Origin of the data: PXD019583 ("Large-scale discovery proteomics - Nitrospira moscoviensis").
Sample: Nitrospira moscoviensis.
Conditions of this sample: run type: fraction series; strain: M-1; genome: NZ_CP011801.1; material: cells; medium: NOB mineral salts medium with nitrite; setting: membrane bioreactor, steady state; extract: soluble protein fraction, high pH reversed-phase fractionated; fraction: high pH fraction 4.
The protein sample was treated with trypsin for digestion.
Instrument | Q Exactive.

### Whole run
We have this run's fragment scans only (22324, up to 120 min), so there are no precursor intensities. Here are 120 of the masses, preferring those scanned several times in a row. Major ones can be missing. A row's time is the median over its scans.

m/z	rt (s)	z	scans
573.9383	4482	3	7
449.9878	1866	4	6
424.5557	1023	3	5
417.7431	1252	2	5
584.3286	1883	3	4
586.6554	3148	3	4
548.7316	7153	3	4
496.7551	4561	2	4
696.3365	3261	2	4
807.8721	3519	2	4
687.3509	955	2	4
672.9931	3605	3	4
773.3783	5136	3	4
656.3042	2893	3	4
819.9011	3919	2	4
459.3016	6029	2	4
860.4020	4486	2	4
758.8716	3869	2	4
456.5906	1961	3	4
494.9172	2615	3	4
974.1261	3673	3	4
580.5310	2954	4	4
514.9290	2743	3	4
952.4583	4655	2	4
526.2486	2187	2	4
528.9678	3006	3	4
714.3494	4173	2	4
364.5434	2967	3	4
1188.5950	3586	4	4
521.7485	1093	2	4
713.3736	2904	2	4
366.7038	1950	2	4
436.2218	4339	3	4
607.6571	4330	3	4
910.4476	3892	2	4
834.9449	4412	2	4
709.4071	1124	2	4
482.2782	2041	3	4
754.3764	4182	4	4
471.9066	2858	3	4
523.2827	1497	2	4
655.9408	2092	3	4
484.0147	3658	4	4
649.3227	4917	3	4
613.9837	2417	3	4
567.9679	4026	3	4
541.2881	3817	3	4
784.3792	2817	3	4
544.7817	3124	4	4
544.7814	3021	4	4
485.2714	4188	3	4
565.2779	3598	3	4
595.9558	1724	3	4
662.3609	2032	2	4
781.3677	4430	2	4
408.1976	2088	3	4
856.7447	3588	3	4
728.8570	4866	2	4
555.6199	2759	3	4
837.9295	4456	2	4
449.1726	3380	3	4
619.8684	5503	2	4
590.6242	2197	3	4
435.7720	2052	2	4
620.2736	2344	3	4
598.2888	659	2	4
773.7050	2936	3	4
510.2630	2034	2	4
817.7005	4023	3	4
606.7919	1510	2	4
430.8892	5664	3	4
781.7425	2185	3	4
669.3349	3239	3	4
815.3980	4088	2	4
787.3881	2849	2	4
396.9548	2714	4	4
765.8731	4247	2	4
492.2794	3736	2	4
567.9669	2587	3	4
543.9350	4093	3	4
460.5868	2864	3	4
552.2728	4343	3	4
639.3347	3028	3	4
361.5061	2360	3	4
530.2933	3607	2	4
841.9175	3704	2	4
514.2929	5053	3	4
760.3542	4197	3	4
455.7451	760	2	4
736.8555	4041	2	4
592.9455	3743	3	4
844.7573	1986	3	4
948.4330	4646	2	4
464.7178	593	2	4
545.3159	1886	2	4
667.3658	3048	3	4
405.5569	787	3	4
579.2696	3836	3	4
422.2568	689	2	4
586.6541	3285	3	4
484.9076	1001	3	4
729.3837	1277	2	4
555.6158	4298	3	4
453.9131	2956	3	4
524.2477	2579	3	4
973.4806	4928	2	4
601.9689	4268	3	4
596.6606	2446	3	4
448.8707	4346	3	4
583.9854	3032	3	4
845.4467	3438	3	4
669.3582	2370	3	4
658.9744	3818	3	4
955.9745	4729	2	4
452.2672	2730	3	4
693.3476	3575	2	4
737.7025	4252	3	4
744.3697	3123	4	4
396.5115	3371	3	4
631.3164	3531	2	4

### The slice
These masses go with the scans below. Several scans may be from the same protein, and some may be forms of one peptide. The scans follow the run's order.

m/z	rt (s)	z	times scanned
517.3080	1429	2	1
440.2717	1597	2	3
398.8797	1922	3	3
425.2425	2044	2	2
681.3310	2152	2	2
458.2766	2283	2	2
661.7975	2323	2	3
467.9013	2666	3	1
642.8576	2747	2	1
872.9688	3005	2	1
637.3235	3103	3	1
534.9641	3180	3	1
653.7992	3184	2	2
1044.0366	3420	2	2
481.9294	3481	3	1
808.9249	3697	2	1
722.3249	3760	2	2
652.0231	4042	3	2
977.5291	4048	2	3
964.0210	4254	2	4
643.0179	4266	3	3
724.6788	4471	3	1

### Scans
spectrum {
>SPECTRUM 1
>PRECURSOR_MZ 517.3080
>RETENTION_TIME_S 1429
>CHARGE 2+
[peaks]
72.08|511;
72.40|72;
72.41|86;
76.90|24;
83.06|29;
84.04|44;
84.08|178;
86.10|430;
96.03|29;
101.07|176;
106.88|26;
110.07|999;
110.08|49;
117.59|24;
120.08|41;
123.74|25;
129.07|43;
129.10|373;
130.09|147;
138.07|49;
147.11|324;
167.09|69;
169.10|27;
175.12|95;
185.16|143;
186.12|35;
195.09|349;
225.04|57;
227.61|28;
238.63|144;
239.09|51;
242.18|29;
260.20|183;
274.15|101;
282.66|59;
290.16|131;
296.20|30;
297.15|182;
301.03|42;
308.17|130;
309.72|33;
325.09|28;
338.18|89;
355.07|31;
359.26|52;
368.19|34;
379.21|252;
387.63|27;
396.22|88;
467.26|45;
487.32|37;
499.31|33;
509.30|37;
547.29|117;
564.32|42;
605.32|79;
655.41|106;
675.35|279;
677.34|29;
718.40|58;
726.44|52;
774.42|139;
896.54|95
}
What it could be:
- HGLAPAQVLK, probability 99%
From: GTP pyrophosphokinase (relA, A0A0K2GGB9)
Annotated peaks: immonium V = 72.08, immonium Q-NH3 = 84.04, immonium K-NH3 = 84.08, immonium L/I = 86.10, immonium Q = 101.07, immonium H = 110.07, y1-H2O = 129.10, y1-NH3 = 130.09, y1 = 147.11, a2 = 167.09, int. AP = 169.10, b2 = 195.09, b5++ = 238.63, y2-H2O = 242.18, y2 = 260.20, b6++ = 274.15, b3-H2O = 290.16, int. PAQ = 297.15, b3 = 308.17, b7++ = 338.18, y3 = 359.26, int. APAQ = 368.19, b4 = 379.21, int. PAQV = 396.22, y4 = 487.32, int. PAQVL = 509.30, b6 = 547.29, y6 = 655.41, b7 = 675.35, y7 = 726.44, b8 = 774.42, y9 = 896.54

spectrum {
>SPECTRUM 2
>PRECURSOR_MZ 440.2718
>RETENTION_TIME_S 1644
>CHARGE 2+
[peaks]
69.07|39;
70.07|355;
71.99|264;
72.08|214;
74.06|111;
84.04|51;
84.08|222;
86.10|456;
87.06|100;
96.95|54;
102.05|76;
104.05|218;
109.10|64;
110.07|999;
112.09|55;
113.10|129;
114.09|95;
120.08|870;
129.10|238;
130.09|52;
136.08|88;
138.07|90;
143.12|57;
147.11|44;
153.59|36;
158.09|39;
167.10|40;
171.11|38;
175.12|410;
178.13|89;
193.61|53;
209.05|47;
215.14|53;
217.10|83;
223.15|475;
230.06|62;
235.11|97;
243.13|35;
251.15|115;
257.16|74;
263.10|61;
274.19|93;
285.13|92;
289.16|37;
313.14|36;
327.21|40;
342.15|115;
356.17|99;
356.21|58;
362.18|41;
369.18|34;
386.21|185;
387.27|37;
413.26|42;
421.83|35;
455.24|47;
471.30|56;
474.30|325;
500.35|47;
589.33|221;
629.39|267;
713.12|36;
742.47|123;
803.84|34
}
What it could be:
- HIEIIVR, probability 99%
From: DNA-directed RNA polymerase subunit beta' (rpoC, A0A0K2G9J9)
Annotated peaks: immonium V = 72.08, immonium E-H2O = 84.04, immonium L/I = 86.10, immonium E = 102.05, immonium H = 110.07, immonium R-NH3 = 112.09, y1-NH3 = 158.09, y1 = 175.12, a2 = 223.15, b2 = 251.15, y2-NH3 = 257.16, y2 = 274.19, int. IEI = 356.21, b3-H2O = 362.18, y3 = 387.27, y4 = 500.35, y5 = 629.39, y6 = 742.47

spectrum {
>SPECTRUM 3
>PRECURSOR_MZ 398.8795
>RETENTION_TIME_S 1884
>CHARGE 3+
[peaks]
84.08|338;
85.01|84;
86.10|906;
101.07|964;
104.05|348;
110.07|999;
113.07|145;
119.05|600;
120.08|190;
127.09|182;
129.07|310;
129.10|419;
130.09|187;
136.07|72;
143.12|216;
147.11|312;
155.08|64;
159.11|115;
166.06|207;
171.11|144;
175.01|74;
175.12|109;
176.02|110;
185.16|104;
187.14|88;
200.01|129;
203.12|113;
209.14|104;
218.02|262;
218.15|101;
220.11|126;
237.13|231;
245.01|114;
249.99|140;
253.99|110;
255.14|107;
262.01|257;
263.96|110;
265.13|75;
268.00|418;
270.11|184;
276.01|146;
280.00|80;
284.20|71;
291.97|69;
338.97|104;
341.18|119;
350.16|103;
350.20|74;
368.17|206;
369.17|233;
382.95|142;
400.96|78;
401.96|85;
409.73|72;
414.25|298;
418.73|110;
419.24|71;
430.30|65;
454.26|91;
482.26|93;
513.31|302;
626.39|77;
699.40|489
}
What it could be:
- GAMVHPGDVLAK, probability 99%
From: DNA-directed RNA polymerase subunit beta' (rpoC, A0A0K2G9J9)
Annotated peaks: immonium K-NH3 = 84.08, immonium L/I = 86.10, a2 = 101.07, immonium M = 104.05, immonium H = 110.07, b2 = 129.07, y1-H2O = 129.10, y1-NH3 = 130.09, y1 = 147.11, y2 = 218.15, int. PGD = 270.11, int. VLA = 284.20, y7++ = 350.20, int. MVH = 368.17, int. PGDV = 369.17, y8-H2O++ = 409.73, y8++ = 418.73, y4 = 430.30, int. PGDVL = 482.26, y7 = 699.40

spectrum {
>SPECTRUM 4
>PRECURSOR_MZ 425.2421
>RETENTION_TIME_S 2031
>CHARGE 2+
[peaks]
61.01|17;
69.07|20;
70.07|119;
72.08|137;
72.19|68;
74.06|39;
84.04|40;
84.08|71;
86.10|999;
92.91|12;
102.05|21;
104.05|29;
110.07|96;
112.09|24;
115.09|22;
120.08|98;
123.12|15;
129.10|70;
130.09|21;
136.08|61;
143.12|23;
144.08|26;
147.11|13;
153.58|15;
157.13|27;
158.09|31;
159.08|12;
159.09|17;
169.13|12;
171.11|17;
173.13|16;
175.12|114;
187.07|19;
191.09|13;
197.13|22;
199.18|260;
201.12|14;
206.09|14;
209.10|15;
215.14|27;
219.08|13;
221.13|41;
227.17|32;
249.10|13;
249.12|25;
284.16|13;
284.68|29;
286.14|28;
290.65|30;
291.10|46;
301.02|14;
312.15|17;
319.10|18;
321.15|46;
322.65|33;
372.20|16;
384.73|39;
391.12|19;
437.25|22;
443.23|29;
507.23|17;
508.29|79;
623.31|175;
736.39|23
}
What it could be:
- LIDAVYR, probability 99%
From: DNA-directed RNA polymerase subunit beta' (rpoC, A0A0K2G9J9)
Annotated peaks: immonium V = 72.08, immonium L/I = 86.10, immonium R-NH3 = 112.09, immonium Y = 136.08, int. AV-CO = 143.12, y1-NH3 = 158.09, int. AV = 171.11, y1 = 175.12, int. DA = 187.07, a2 = 199.18, b2 = 227.17, int. DAV = 286.14, y5++ = 312.15, y2-NH3 = 321.15, y3 = 437.25, y4 = 508.29, y5 = 623.31, y6 = 736.39

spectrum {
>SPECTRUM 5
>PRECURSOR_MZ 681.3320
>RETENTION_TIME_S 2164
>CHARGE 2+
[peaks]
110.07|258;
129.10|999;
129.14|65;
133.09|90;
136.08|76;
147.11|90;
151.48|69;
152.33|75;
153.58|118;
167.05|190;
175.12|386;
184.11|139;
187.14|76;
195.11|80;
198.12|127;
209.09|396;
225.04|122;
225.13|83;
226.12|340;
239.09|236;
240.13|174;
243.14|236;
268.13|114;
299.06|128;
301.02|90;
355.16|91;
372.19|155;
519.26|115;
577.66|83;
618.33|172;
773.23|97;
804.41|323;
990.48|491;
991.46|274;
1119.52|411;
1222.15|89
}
What it could be:
- NKEGEWVVMNR, probability 99%
From: DNA-directed RNA polymerase subunit beta' (rpoC, A0A0K2G9J9)
Annotated peaks: y1 = 175.12, b2-H2O = 225.13, b2-NH3 = 226.12, b2 = 243.14, b3-NH3 = 355.16, b3 = 372.19, y4 = 519.26, y5 = 618.33, y6 = 804.41, y8 = 990.48, y9 = 1119.52

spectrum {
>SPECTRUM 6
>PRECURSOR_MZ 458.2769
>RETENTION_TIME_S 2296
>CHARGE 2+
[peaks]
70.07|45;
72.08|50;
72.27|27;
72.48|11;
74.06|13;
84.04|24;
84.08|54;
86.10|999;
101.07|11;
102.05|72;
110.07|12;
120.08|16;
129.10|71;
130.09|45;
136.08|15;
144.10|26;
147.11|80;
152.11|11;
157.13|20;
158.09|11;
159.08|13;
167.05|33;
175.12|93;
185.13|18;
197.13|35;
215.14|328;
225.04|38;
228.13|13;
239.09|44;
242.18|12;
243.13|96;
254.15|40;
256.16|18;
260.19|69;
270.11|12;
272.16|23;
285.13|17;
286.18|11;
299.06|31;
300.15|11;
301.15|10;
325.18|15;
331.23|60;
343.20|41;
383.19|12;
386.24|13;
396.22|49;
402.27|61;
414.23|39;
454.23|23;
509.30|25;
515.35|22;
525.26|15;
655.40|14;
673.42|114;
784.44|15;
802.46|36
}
What it could be:
- LEGTLAALK, probability 99%
From: DUF4398 domain-containing protein (NITMOv2_0279, A0A0K2G6Y9)
Annotated peaks: immonium T = 74.06, immonium E-H2O = 84.04, immonium K-NH3 = 84.08, immonium L/I = 86.10, immonium E = 102.05, y1-H2O = 129.10, y1-NH3 = 130.09, y1 = 147.11, int. LA-CO = 157.13, int. GT = 159.08, int. LA = 185.13, a2 = 215.14, y2-H2O = 242.18, b2 = 243.13, int. LAA = 256.16, y2 = 260.19, a3 = 272.16, int. TLA = 286.18, b3 = 300.15, y3 = 331.23, int. GTLA = 343.20, b4-H2O = 383.19, y4 = 402.27, y5 = 515.35, y7-H2O = 655.40, y7 = 673.42, y8 = 802.46

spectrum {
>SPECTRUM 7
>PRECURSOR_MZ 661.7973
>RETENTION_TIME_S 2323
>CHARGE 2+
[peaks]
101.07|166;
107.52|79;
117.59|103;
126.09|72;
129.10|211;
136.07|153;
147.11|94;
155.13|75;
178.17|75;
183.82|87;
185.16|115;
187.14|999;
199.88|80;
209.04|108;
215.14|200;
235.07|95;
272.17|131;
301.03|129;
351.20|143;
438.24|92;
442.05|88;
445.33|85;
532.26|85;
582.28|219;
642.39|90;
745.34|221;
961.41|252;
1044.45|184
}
What it could be:
- TLM[+15.9949]SEYGSSGFK, probability 99%
From: DNA-directed RNA polymerase subunit beta' (rpoC, A0A0K2G9J9)
Annotated peaks: y1-H2O = 129.10, immonium Y = 136.07, y1 = 147.11, a2 = 187.14, b2 = 215.14, int. M[+15.9949]S = 235.07, y3 = 351.20, y4 = 438.24, y6 = 582.28, y7 = 745.34, y9 = 961.41, y10-CH4SO = 1044.45

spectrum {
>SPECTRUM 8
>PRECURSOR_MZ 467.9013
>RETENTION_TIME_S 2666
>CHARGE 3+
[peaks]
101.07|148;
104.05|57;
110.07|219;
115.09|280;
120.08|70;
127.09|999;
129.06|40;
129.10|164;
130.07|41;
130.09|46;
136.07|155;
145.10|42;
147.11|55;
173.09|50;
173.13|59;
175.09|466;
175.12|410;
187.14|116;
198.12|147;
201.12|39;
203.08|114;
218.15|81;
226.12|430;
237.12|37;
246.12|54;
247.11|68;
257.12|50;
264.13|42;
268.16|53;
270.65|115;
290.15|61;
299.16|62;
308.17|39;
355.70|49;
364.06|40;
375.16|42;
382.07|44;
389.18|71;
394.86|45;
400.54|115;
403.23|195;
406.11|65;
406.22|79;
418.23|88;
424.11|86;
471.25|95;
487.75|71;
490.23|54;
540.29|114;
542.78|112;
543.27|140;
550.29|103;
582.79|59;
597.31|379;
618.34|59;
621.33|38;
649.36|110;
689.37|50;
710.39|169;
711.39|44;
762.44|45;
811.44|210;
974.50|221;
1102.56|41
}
What it could be:
- AMPQYTIGHLDR, probability 99%
From: Coproporphyrinogen III oxidase (hemY, A0A0K2G9A8)
Annotated peaks: immonium Q = 101.07, immonium M = 104.05, immonium H = 110.07, immonium Y = 136.07, a2 = 175.09, y1 = 175.12, int. PQ-CO = 198.12, b2 = 203.08, int. PQ = 226.12, y4++ = 270.65, y2 = 290.15, y5++ = 299.16, int. IGH = 308.17, y6++ = 355.70, int. PQY = 389.18, y10+++ = 400.54, y3 = 403.23, y7++ = 406.22, y8++ = 487.75, int. PQYT = 490.23, y4 = 540.29, y9-H2O++ = 542.78, y9-NH3++ = 543.27, y5 = 597.31, y6 = 710.39, y7 = 811.44, y8 = 974.50, y9 = 1102.56

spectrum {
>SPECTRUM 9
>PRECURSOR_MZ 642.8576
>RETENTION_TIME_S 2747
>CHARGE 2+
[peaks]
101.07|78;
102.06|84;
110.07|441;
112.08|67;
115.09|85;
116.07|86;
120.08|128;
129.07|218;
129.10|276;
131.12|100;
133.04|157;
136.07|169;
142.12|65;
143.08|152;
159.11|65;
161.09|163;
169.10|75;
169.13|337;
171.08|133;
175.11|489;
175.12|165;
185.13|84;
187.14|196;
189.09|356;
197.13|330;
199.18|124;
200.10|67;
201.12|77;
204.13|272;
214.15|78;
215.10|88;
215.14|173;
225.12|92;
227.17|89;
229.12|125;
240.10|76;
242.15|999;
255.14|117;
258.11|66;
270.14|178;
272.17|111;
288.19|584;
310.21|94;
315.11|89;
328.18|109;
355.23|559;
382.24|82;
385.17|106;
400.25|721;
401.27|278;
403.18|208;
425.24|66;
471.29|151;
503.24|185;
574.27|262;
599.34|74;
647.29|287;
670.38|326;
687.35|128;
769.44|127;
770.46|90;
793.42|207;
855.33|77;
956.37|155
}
What it could be:
- STVDLVAQAPVGK, probability 99%
From: DUF4398 domain-containing protein (NITMOv2_0279, A0A0K2G6Y9)
Annotated peaks: immonium Q = 101.07, y1-H2O = 129.10, a2 = 161.09, b2-H2O = 171.08, b2 = 189.09, y2 = 204.13, b3-H2O = 270.14, int. VDL = 328.18, y4-H2O = 382.24, b4-H2O = 385.17, y4 = 400.25, b4 = 403.18, y5 = 471.29, y6 = 599.34, y7 = 670.38, y8 = 769.44

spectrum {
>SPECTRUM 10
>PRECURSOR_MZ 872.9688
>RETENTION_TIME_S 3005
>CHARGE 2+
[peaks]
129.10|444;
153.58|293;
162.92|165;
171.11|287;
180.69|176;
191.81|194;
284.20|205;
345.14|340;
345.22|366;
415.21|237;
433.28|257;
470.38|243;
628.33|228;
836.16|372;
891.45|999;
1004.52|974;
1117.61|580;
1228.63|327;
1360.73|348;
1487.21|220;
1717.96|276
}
What it could be:
- LGLTDQLINTNETGKK, probability 90%
From: Coproporphyrinogen III oxidase (hemY, A0A0K2G9A8)
Annotated peaks: y1-H2O = 129.10, b2 = 171.11, b3 = 284.20, int. TDQ = 345.14, y4 = 433.28, b6 = 628.33, y8 = 891.45, y9 = 1004.52, y10 = 1117.61, y11-NH3 = 1228.63

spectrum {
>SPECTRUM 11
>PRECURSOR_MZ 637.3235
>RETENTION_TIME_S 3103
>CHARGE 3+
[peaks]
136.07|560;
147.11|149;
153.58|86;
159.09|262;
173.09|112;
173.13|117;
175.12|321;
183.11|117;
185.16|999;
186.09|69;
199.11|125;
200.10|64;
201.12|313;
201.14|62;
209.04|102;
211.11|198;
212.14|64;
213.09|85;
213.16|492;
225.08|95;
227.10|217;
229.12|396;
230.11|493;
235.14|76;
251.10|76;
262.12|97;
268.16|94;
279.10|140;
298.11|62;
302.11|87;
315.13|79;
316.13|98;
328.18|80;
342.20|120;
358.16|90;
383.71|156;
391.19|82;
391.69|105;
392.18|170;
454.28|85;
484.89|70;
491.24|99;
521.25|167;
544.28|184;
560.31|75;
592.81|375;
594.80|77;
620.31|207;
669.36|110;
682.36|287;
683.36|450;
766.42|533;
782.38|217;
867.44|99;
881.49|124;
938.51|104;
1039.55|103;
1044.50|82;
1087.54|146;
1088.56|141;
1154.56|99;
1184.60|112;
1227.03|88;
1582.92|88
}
What it could be:
- LVEVEWDTATPSQHAVK, probability 99%
From: GTP pyrophosphokinase (relA, A0A0K2GGB9)
Annotated peaks: y1 = 147.11, immonium W = 159.09, a2 = 185.16, b2 = 213.16, int. VEV = 328.18, b3 = 342.20, int. EVE = 358.16, y7++ = 383.71, y4 = 454.28, int. PSQHA = 521.25, int. PSQHAV = 620.31, y6 = 669.36, y7 = 766.42, y9 = 938.51, y10 = 1039.55

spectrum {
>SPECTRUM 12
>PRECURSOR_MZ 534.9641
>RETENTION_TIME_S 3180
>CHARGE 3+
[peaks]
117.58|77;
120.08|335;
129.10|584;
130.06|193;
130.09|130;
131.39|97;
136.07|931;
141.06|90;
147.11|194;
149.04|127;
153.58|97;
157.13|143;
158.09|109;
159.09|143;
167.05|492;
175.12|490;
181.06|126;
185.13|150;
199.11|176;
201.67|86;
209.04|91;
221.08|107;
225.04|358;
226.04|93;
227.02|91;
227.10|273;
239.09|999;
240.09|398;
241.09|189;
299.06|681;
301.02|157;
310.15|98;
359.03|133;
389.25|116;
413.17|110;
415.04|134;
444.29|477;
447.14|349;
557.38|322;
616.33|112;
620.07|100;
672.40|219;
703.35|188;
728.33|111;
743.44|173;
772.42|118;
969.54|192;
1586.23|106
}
What it could be:
- IKTYQPEADLGLVR, probability 90%
From: GTP pyrophosphokinase (relA, A0A0K2GGB9)
Annotated peaks: immonium Y = 136.07, y1-NH3 = 158.09, y1 = 175.12, int. PEAD = 413.17, y4 = 444.29, y5 = 557.38, y6 = 672.40, y7 = 743.44, y9 = 969.54

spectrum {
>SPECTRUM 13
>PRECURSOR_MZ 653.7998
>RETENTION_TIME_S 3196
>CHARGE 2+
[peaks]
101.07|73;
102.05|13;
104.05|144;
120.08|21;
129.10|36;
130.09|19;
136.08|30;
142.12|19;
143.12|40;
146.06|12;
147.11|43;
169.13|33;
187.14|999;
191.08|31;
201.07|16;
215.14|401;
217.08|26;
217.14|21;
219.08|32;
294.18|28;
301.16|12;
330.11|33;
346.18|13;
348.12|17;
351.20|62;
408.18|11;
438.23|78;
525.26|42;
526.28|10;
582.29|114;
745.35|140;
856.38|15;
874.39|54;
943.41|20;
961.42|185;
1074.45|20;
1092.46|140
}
Compared with scan 7, the neutral mass is about 15.99 Da lighter. The peaks in common include that scan's b2, y1, y3, y4, y6, y7 and y9.
What it could be:
- TLMSEYGSSGFK, probability 99%
From: DNA-directed RNA polymerase subunit beta' (rpoC, A0A0K2G9J9)
Annotated peaks: immonium E = 102.05, immonium M = 104.05, immonium F = 120.08, y1-H2O = 129.10, y1-NH3 = 130.09, immonium Y = 136.08, y1 = 147.11, a2 = 187.14, int. MS-CO = 191.08, int. MS-H2O = 201.07, b2 = 215.14, int. SE = 217.08, int. MS = 219.08, y2 = 294.18, int. MSE-H2O = 330.11, b3 = 346.18, int. MSE = 348.12, y3 = 351.20, y4 = 438.23, y5 = 525.26, y6 = 582.29, y7 = 745.35, y8-H2O = 856.38, y8 = 874.39, y9-H2O = 943.41, y9 = 961.42, y10-H2O = 1074.45, y10 = 1092.46

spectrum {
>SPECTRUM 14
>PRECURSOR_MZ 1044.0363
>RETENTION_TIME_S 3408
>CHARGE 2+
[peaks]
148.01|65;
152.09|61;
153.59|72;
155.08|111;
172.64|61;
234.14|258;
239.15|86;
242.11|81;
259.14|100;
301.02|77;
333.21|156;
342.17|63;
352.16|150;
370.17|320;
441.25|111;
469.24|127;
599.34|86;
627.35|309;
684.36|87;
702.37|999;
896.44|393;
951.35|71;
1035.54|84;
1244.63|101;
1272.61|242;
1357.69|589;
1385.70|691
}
What it could be:
- VRIEEPGDTQFLPGSQVSK, probability 90%
From: DNA-directed RNA polymerase subunit beta' (rpoC, A0A0K2G9J9)
Annotated peaks: int. PG = 155.08, y2 = 234.14, b2-NH3 = 239.15, int. PGS = 242.11, y3 = 333.21, int. PGSQ = 370.17, a5 = 599.34, b5 = 627.35, y7-H2O = 684.36, y7 = 702.37, b8 = 896.44, a11 = 1244.63, b11 = 1272.61, b12 = 1385.70

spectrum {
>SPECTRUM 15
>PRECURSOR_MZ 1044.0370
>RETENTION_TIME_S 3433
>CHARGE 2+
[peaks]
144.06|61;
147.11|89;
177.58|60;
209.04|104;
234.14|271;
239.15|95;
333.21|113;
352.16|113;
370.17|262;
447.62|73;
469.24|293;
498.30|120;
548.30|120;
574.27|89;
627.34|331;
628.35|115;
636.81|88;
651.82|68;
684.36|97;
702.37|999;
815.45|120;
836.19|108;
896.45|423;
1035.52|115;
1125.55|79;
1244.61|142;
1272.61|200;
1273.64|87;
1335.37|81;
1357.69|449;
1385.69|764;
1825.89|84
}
Same precursor as scan 14 and at about the same time. Shared peaks include scan 14's b5, b8, b11, b12, y2, y3 and y7.
What it could be:
- VRIEEPGDTQFLPGSQVSK, probability 99%
From: DNA-directed RNA polymerase subunit beta' (rpoC, A0A0K2G9J9)
Annotated peaks: y1 = 147.11, y2 = 234.14, b2-NH3 = 239.15, y3 = 333.21, int. PGSQ = 370.17, int. PGSQV = 469.24, b4 = 498.30, y5 = 548.30, b5 = 627.34, b11++ = 636.81, y7-H2O = 684.36, y7 = 702.37, y8 = 815.45, b8 = 896.45, precursor-NH3++ = 1035.52, b10 = 1125.55, a11 = 1244.61, b11 = 1272.61, b12 = 1385.69

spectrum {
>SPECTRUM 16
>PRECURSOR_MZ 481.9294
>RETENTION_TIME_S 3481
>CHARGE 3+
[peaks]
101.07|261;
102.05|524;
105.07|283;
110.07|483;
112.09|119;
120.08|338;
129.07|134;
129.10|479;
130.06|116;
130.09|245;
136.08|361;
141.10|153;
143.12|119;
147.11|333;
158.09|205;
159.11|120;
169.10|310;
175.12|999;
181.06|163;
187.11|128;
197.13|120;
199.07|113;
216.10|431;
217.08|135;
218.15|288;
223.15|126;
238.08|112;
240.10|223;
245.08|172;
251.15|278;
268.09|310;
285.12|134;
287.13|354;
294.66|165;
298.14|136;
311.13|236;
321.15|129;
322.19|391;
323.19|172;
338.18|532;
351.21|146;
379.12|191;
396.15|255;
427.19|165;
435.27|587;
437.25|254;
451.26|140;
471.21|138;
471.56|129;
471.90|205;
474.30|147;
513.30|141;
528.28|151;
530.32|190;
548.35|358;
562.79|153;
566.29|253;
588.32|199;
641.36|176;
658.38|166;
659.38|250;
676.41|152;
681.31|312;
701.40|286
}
What it could be:
- SQAVSAEIQQALAK, probability 90%
From: DUF4398 domain-containing protein (NITMOv2_0279, A0A0K2G6Y9)
Annotated peaks: immonium Q = 101.07, immonium E = 102.05, y1-H2O = 129.10, y1-NH3 = 130.09, y1 = 147.11, b2-NH3 = 199.07, b2 = 216.10, y2 = 218.15, b3 = 287.13, y5-NH3 = 513.30, y5 = 530.32, y6-NH3 = 641.36, y6 = 658.38
Likely co-fragmented peptide: HLLSHLPAEGSVDEVYR [z=4] - y1 = 175.12, b2 = 251.15, y2 = 338.18, y3 = 437.25, b4 = 451.26, y4 = 566.29, b5 = 588.32, y5 = 681.31, b6 = 701.40

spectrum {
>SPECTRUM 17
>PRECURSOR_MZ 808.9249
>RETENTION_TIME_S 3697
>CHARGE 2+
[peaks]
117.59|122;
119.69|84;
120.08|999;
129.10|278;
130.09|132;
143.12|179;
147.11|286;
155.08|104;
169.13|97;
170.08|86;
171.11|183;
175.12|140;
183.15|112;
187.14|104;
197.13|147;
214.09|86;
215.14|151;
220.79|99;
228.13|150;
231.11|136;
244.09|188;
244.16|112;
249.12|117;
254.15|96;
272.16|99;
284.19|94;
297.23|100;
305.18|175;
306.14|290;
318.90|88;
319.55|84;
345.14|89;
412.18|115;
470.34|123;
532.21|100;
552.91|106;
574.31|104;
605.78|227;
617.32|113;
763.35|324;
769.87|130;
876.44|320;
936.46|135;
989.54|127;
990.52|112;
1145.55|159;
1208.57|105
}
Against scan 10, the neutral mass is about 128.09 Da lighter. Recurring here: scan 10's b2 and b3. Moved by the same mass: that scan's y4 to 305.18 (y3 here), y8 to 763.35 (y7 here), y9 to 876.44 (y8 here), y10 to 989.54 (y9 here).
What it could be:
- LGLTDQLINTNETGK, probability 99%
From: Coproporphyrinogen III oxidase (hemY, A0A0K2G9A8)
Annotated peaks: y1-H2O = 129.10, y1-NH3 = 130.09, a2 = 143.12, y1 = 147.11, b2 = 171.11, int. GLT-H2O = 254.15, int. GLT = 272.16, b3 = 284.19, y3 = 305.18, int. TDQ = 345.14, y7 = 763.35, y8 = 876.44, y9 = 989.54

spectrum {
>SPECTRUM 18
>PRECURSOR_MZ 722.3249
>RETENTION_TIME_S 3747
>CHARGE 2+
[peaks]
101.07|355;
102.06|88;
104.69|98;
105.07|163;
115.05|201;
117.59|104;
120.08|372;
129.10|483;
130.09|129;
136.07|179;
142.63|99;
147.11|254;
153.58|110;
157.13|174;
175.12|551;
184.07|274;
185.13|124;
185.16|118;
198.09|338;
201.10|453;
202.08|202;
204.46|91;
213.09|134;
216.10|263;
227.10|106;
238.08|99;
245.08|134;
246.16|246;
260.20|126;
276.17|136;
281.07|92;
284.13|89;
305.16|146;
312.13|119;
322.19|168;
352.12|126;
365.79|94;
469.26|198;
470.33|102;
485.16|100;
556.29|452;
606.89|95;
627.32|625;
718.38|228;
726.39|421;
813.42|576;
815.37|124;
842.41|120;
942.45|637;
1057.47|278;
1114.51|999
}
What it could be:
- GGSQGDESVASFFR, probability 99%
From: Coproporphyrinogen III oxidase (hemY, A0A0K2G9A8)
Annotated peaks: immonium Q = 101.07, immonium E = 102.06, b2 = 115.05, immonium F = 120.08, y1 = 175.12, b3-H2O = 184.07, int. SQ-H2O = 198.09, b3 = 202.08, int. SQ = 216.10, int. DE = 245.08, y2-NH3 = 305.16, b4-H2O = 312.13, y2 = 322.19, y3 = 469.26, b6-NH3 = 485.16, y4 = 556.29, y5 = 627.32, y6 = 726.39, y7 = 813.42, y8 = 942.45, y10 = 1114.51

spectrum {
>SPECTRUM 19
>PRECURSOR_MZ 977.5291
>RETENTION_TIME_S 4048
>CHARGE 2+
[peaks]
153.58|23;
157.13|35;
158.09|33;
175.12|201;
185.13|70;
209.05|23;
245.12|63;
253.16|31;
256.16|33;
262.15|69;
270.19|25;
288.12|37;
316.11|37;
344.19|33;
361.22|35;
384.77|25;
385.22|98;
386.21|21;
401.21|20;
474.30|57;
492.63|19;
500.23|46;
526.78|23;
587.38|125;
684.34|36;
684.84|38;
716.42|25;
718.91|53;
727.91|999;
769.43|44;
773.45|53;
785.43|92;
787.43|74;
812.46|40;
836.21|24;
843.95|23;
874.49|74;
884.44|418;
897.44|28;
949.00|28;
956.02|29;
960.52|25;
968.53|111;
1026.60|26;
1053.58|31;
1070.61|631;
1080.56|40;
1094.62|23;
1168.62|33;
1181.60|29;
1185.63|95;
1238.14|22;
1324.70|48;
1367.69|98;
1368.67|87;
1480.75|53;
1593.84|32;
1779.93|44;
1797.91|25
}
What it could be:
- LAAEDIRDPVTGEIIVSR, probability 99%
From: DNA-directed RNA polymerase subunit beta' (rpoC, A0A0K2G9J9)
Annotated peaks: a2 = 157.13, y1-NH3 = 158.09, y1 = 175.12, b2 = 185.13, y2-NH3 = 245.12, b3 = 256.16, y2 = 262.15, int. IR = 270.19, int. TGE = 288.12, int. AED = 316.11, y3-NH3 = 344.19, y3 = 361.22, int. DIR = 385.22, y4 = 474.30, b5 = 500.23, y5 = 587.38, b13++ = 684.34, b13++ M+1 = 684.84, y6 = 716.42, y13-H2O++ = 718.91, y13++ = 727.91, b7 = 769.43, y7 = 773.45, y14++ = 785.43, y8 = 874.49, b8 = 884.44, precursor-H2O++ = 968.53, y10-NH3 = 1053.58, y10 = 1070.61, b10 = 1080.56, y11-NH3 = 1168.62, b11 = 1181.60, y11 = 1185.63, y12-NH3 = 1324.70, b13 = 1367.69, b14 = 1480.75, b15 = 1593.84, b17 = 1779.93

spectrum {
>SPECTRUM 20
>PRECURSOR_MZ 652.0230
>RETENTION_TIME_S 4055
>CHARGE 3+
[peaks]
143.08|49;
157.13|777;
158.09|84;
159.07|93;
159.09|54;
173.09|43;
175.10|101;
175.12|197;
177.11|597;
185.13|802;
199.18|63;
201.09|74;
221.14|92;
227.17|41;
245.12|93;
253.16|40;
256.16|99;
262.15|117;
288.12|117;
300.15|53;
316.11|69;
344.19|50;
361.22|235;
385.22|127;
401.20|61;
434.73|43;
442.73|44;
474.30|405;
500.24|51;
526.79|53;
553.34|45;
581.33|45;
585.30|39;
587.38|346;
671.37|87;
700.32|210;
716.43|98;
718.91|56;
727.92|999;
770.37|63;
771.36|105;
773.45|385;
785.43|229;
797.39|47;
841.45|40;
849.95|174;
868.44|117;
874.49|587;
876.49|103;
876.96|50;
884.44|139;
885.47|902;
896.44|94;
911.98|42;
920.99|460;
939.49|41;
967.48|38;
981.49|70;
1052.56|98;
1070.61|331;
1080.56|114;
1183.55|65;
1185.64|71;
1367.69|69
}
Same neutral mass as scan 19, at another charge and at about the same time. The peaks in common include scan 19's y5, y6, y7, y8, y10, y11, y13++ and y14++.
What it could be:
- LAAEDIRDPVTGEIIVSR, probability 99%
From: DNA-directed RNA polymerase subunit beta' (rpoC, A0A0K2G9J9)
Annotated peaks: int. AA = 143.08, a2 = 157.13, y1-NH3 = 158.09, int. TG = 159.07, int. AE-CO = 173.09, y1 = 175.12, b2 = 185.13, int. II-CO = 199.18, int. AE = 201.09, int. II = 227.17, y2-NH3 = 245.12, b3 = 256.16, y2 = 262.15, int. TGE = 288.12, int. GEI = 300.15, int. AED = 316.11, y3-NH3 = 344.19, y3 = 361.22, int. DIR = 385.22, int. TGEI = 401.20, b8++ = 442.73, y4 = 474.30, b5 = 500.24, y5 = 587.38, y12++ = 671.37, y6 = 716.43, y13-H2O++ = 718.91, y13++ = 727.92, y7 = 773.45, y14++ = 785.43, y15++ = 849.95, y8 = 874.49, y16-NH3++ = 876.96, b8 = 884.44, y16++ = 885.47, y17-H2O++ = 911.98, y17++ = 920.99, b9 = 981.49, a10 = 1052.56, y10 = 1070.61, b10 = 1080.56, y11 = 1185.64

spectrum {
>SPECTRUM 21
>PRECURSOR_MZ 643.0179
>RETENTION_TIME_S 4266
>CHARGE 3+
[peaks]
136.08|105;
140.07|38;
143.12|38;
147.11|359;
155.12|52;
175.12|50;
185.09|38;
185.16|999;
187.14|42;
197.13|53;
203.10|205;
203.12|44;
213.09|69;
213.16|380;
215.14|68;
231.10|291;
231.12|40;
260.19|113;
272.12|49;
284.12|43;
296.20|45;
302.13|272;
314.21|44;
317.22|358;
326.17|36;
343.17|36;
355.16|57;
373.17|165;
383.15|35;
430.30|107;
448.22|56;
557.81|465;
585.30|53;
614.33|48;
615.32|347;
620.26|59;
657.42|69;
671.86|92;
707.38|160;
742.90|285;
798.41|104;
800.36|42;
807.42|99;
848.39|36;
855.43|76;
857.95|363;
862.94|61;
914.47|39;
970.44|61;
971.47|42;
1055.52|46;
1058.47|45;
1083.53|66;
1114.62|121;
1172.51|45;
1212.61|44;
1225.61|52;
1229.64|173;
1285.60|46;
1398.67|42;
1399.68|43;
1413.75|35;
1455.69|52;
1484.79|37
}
What it could be:
- VLTEAAIN[+0.9840]GREDNLLGLK, probability 99%
From: DNA-directed RNA polymerase subunit beta' (rpoC, A0A0K2G9J9)
Annotated peaks: y1 = 147.11, a2 = 185.16, int. LT-CO = 187.14, int. LT-H2O = 197.13, int. TE-CO = 203.10, int. TE-H2O = 213.09, b2 = 213.16, int. LT = 215.14, int. TE = 231.10, y2 = 260.19, int. EAA = 272.12, int. TEA-H2O = 284.12, b3-H2O = 296.20, int. TEA = 302.13, b3 = 314.21, y3 = 317.22, int. GRE = 343.17, int. TEAA = 373.17, y4 = 430.30, y10++ = 557.81, y11++ = 615.32, y6 = 657.42, y12++ = 671.86, y13++ = 707.38, y14++ = 742.90, y15++ = 807.42, y16++ = 857.95, y10 = 1114.62, y11-NH3 = 1212.61, y11 = 1229.64, y13 = 1413.75, y14 = 1484.79

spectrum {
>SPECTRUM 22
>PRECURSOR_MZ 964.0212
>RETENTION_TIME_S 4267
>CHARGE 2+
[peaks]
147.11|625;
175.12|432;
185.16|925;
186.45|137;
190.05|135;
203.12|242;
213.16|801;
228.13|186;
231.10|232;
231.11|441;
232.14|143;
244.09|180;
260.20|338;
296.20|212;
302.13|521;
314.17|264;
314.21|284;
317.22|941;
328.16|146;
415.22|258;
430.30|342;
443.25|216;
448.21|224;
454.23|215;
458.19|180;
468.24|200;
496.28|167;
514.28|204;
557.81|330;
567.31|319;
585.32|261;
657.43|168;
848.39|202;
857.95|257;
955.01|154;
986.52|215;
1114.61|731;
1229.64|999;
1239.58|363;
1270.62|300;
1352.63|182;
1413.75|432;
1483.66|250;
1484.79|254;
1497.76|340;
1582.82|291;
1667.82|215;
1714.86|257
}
The same neutral mass as scan 21, at another charge and at about the same time. Shared peaks include that scan's y4, y6, y10, y10++, y11, y13, y14 and y16++.
What it could be:
- VLTEAAIN[+0.9840]GREDNLLGLK, probability 99%
From: DNA-directed RNA polymerase subunit beta' (rpoC, A0A0K2G9J9)
Annotated peaks: y1 = 147.11, a2 = 185.16, b2 = 213.16, int. NL = 228.13, int. TE = 231.10, y2 = 260.20, b3-H2O = 296.20, int. TEA = 302.13, b3 = 314.21, y3 = 317.22, int. LTEA = 415.22, y4 = 430.30, b4 = 443.25, int. N[+0.9840]GRE = 458.19, b5-H2O = 496.28, b5 = 514.28, y10++ = 557.81, b6-H2O = 567.31, b6 = 585.32, y6 = 657.43, y16++ = 857.95, precursor-H2O++ = 955.01, y10 = 1114.61, y11 = 1229.64, b12 = 1270.62, y13 = 1413.75, y14 = 1484.79, b14 = 1497.76, b16 = 1667.82, y16 = 1714.86

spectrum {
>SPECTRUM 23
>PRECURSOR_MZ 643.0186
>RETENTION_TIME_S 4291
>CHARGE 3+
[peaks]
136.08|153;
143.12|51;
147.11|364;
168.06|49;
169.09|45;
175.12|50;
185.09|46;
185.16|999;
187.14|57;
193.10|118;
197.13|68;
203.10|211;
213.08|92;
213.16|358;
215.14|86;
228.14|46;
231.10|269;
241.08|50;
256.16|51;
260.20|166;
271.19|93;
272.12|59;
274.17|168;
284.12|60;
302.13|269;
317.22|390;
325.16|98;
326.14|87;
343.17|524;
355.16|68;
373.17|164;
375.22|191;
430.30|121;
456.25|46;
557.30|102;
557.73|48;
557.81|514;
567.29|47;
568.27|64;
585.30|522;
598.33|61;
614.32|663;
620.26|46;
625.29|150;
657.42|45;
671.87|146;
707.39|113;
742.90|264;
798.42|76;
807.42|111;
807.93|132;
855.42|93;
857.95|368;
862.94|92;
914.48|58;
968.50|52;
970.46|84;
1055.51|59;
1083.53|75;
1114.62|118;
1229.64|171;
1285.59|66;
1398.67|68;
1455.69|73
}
The same precursor as scan 21 and at about the same time. The peaks in common include that scan's y10, y10++, y11, y12++, y13++, y14++, y15++ and y16++.
What it could be:
- VLTEAAIN[+0.9840]GREDNLLGLK, probability 99%
From: DNA-directed RNA polymerase subunit beta' (rpoC, A0A0K2G9J9)
Annotated peaks: y1 = 147.11, a2 = 185.16, int. LT-CO = 187.14, int. LT-H2O = 197.13, int. TE-CO = 203.10, int. TE-H2O = 213.08, b2 = 213.16, int. LT = 215.14, int. TE = 231.10, int. AAI = 256.16, y2 = 260.20, int. EAA = 272.12, int. TEA-H2O = 284.12, int. TEA = 302.13, y3 = 317.22, int. GRE-H2O = 325.16, int. GRE = 343.17, int. TEAA = 373.17, y4 = 430.30, y10++ = 557.81, y6 = 657.42, y12++ = 671.87, y13++ = 707.39, y14++ = 742.90, y15-H2O++ = 798.42, y15++ = 807.42, y15++ M+1 = 807.93, y16++ = 857.95, y17++ = 914.48, y10 = 1114.62, y11 = 1229.64

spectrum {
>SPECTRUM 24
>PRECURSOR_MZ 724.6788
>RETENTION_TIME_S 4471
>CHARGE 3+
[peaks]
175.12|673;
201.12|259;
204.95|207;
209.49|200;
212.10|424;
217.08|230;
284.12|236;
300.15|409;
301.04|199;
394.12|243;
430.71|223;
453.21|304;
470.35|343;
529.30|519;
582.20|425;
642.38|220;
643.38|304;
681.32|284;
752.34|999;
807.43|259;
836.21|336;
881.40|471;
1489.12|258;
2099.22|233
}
What it could be:
- GLTIHAVDC[+57.0215]PNLEALDYDR, probability 90%
From: GTP pyrophosphokinase (relA, A0A0K2GGB9)
Annotated peaks: y1 = 175.12, int. ALD = 300.15, int. DYD = 394.12, y3 = 453.21, y5 = 681.32, y6 = 752.34, b8 = 807.43, y7 = 881.40

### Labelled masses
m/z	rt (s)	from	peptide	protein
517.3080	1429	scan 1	HGLAPAQVLK	relA
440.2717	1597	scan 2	HIEIIVR	rpoC
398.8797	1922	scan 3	GAMVHPGDVLAK	rpoC
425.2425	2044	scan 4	LIDAVYR	rpoC
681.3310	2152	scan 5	NKEGEWVVMNR	rpoC
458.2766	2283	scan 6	LEGTLAALK	DUF4398 domain-containing protein (A0A0K2G6Y9)
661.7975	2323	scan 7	TLM[+15.9949]SEYGSSGFK	rpoC
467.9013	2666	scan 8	AMPQYTIGHLDR	hemY
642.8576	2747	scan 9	STVDLVAQAPVGK	DUF4398 domain-containing protein (A0A0K2G6Y9)
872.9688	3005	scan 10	LGLTDQLINTNETGKK	hemY
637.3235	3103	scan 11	LVEVEWDTATPSQHAVK	relA
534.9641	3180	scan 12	IKTYQPEADLGLVR	relA
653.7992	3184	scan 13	TLMSEYGSSGFK	rpoC
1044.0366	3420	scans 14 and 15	VRIEEPGDTQFLPGSQVSK	rpoC
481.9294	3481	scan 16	SQAVSAEIQQALAK	DUF4398 domain-containing protein (A0A0K2G6Y9)
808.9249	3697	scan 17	LGLTDQLINTNETGK	hemY
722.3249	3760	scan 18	GGSQGDESVASFFR	hemY
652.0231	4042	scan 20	LAAEDIRDPVTGEIIVSR	rpoC
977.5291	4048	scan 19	LAAEDIRDPVTGEIIVSR	rpoC
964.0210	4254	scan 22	VLTEAAIN[+0.9840]GREDNLLGLK	rpoC
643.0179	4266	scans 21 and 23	VLTEAAIN[+0.9840]GREDNLLGLK	rpoC
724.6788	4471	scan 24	GLTIHAVDC[+57.0215]PNLEALDYDR	relA

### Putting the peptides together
- Scans 1, 11, 12 and 24: 4 peptides of GTP pyrophosphokinase (relA, A0A0K2GGB9). These scans cover residues 16-29, 501-510, 610-628 and 631-647 of its 726 residues.
- Scans 2, 3, 4, 5, 7, 13, 14, 15, 19, 20, 21, 22 and 23: 8 peptides of DNA-directed RNA polymerase subunit beta' (rpoC, A0A0K2G9J9). These scans cover residues 167-178, 592-598, 825-842, 962-972, 1102-1113, 1241-1247, 1253-1271 and 1320-1337 of its 1395 residues.
- Scans 6, 9 and 16: 3 peptides of DUF4398 domain-containing protein (NITMOv2_0279, A0A0K2G6Y9). These scans cover residues 55-63, 124-136 and 181-194 of its 206 residues.
- Scans 8, 10, 17 and 18: 4 peptides of Coproporphyrinogen III oxidase (hemY, A0A0K2G9A8). These scans cover residues 80-95, 145-158 and 422-433 of its 483 residues.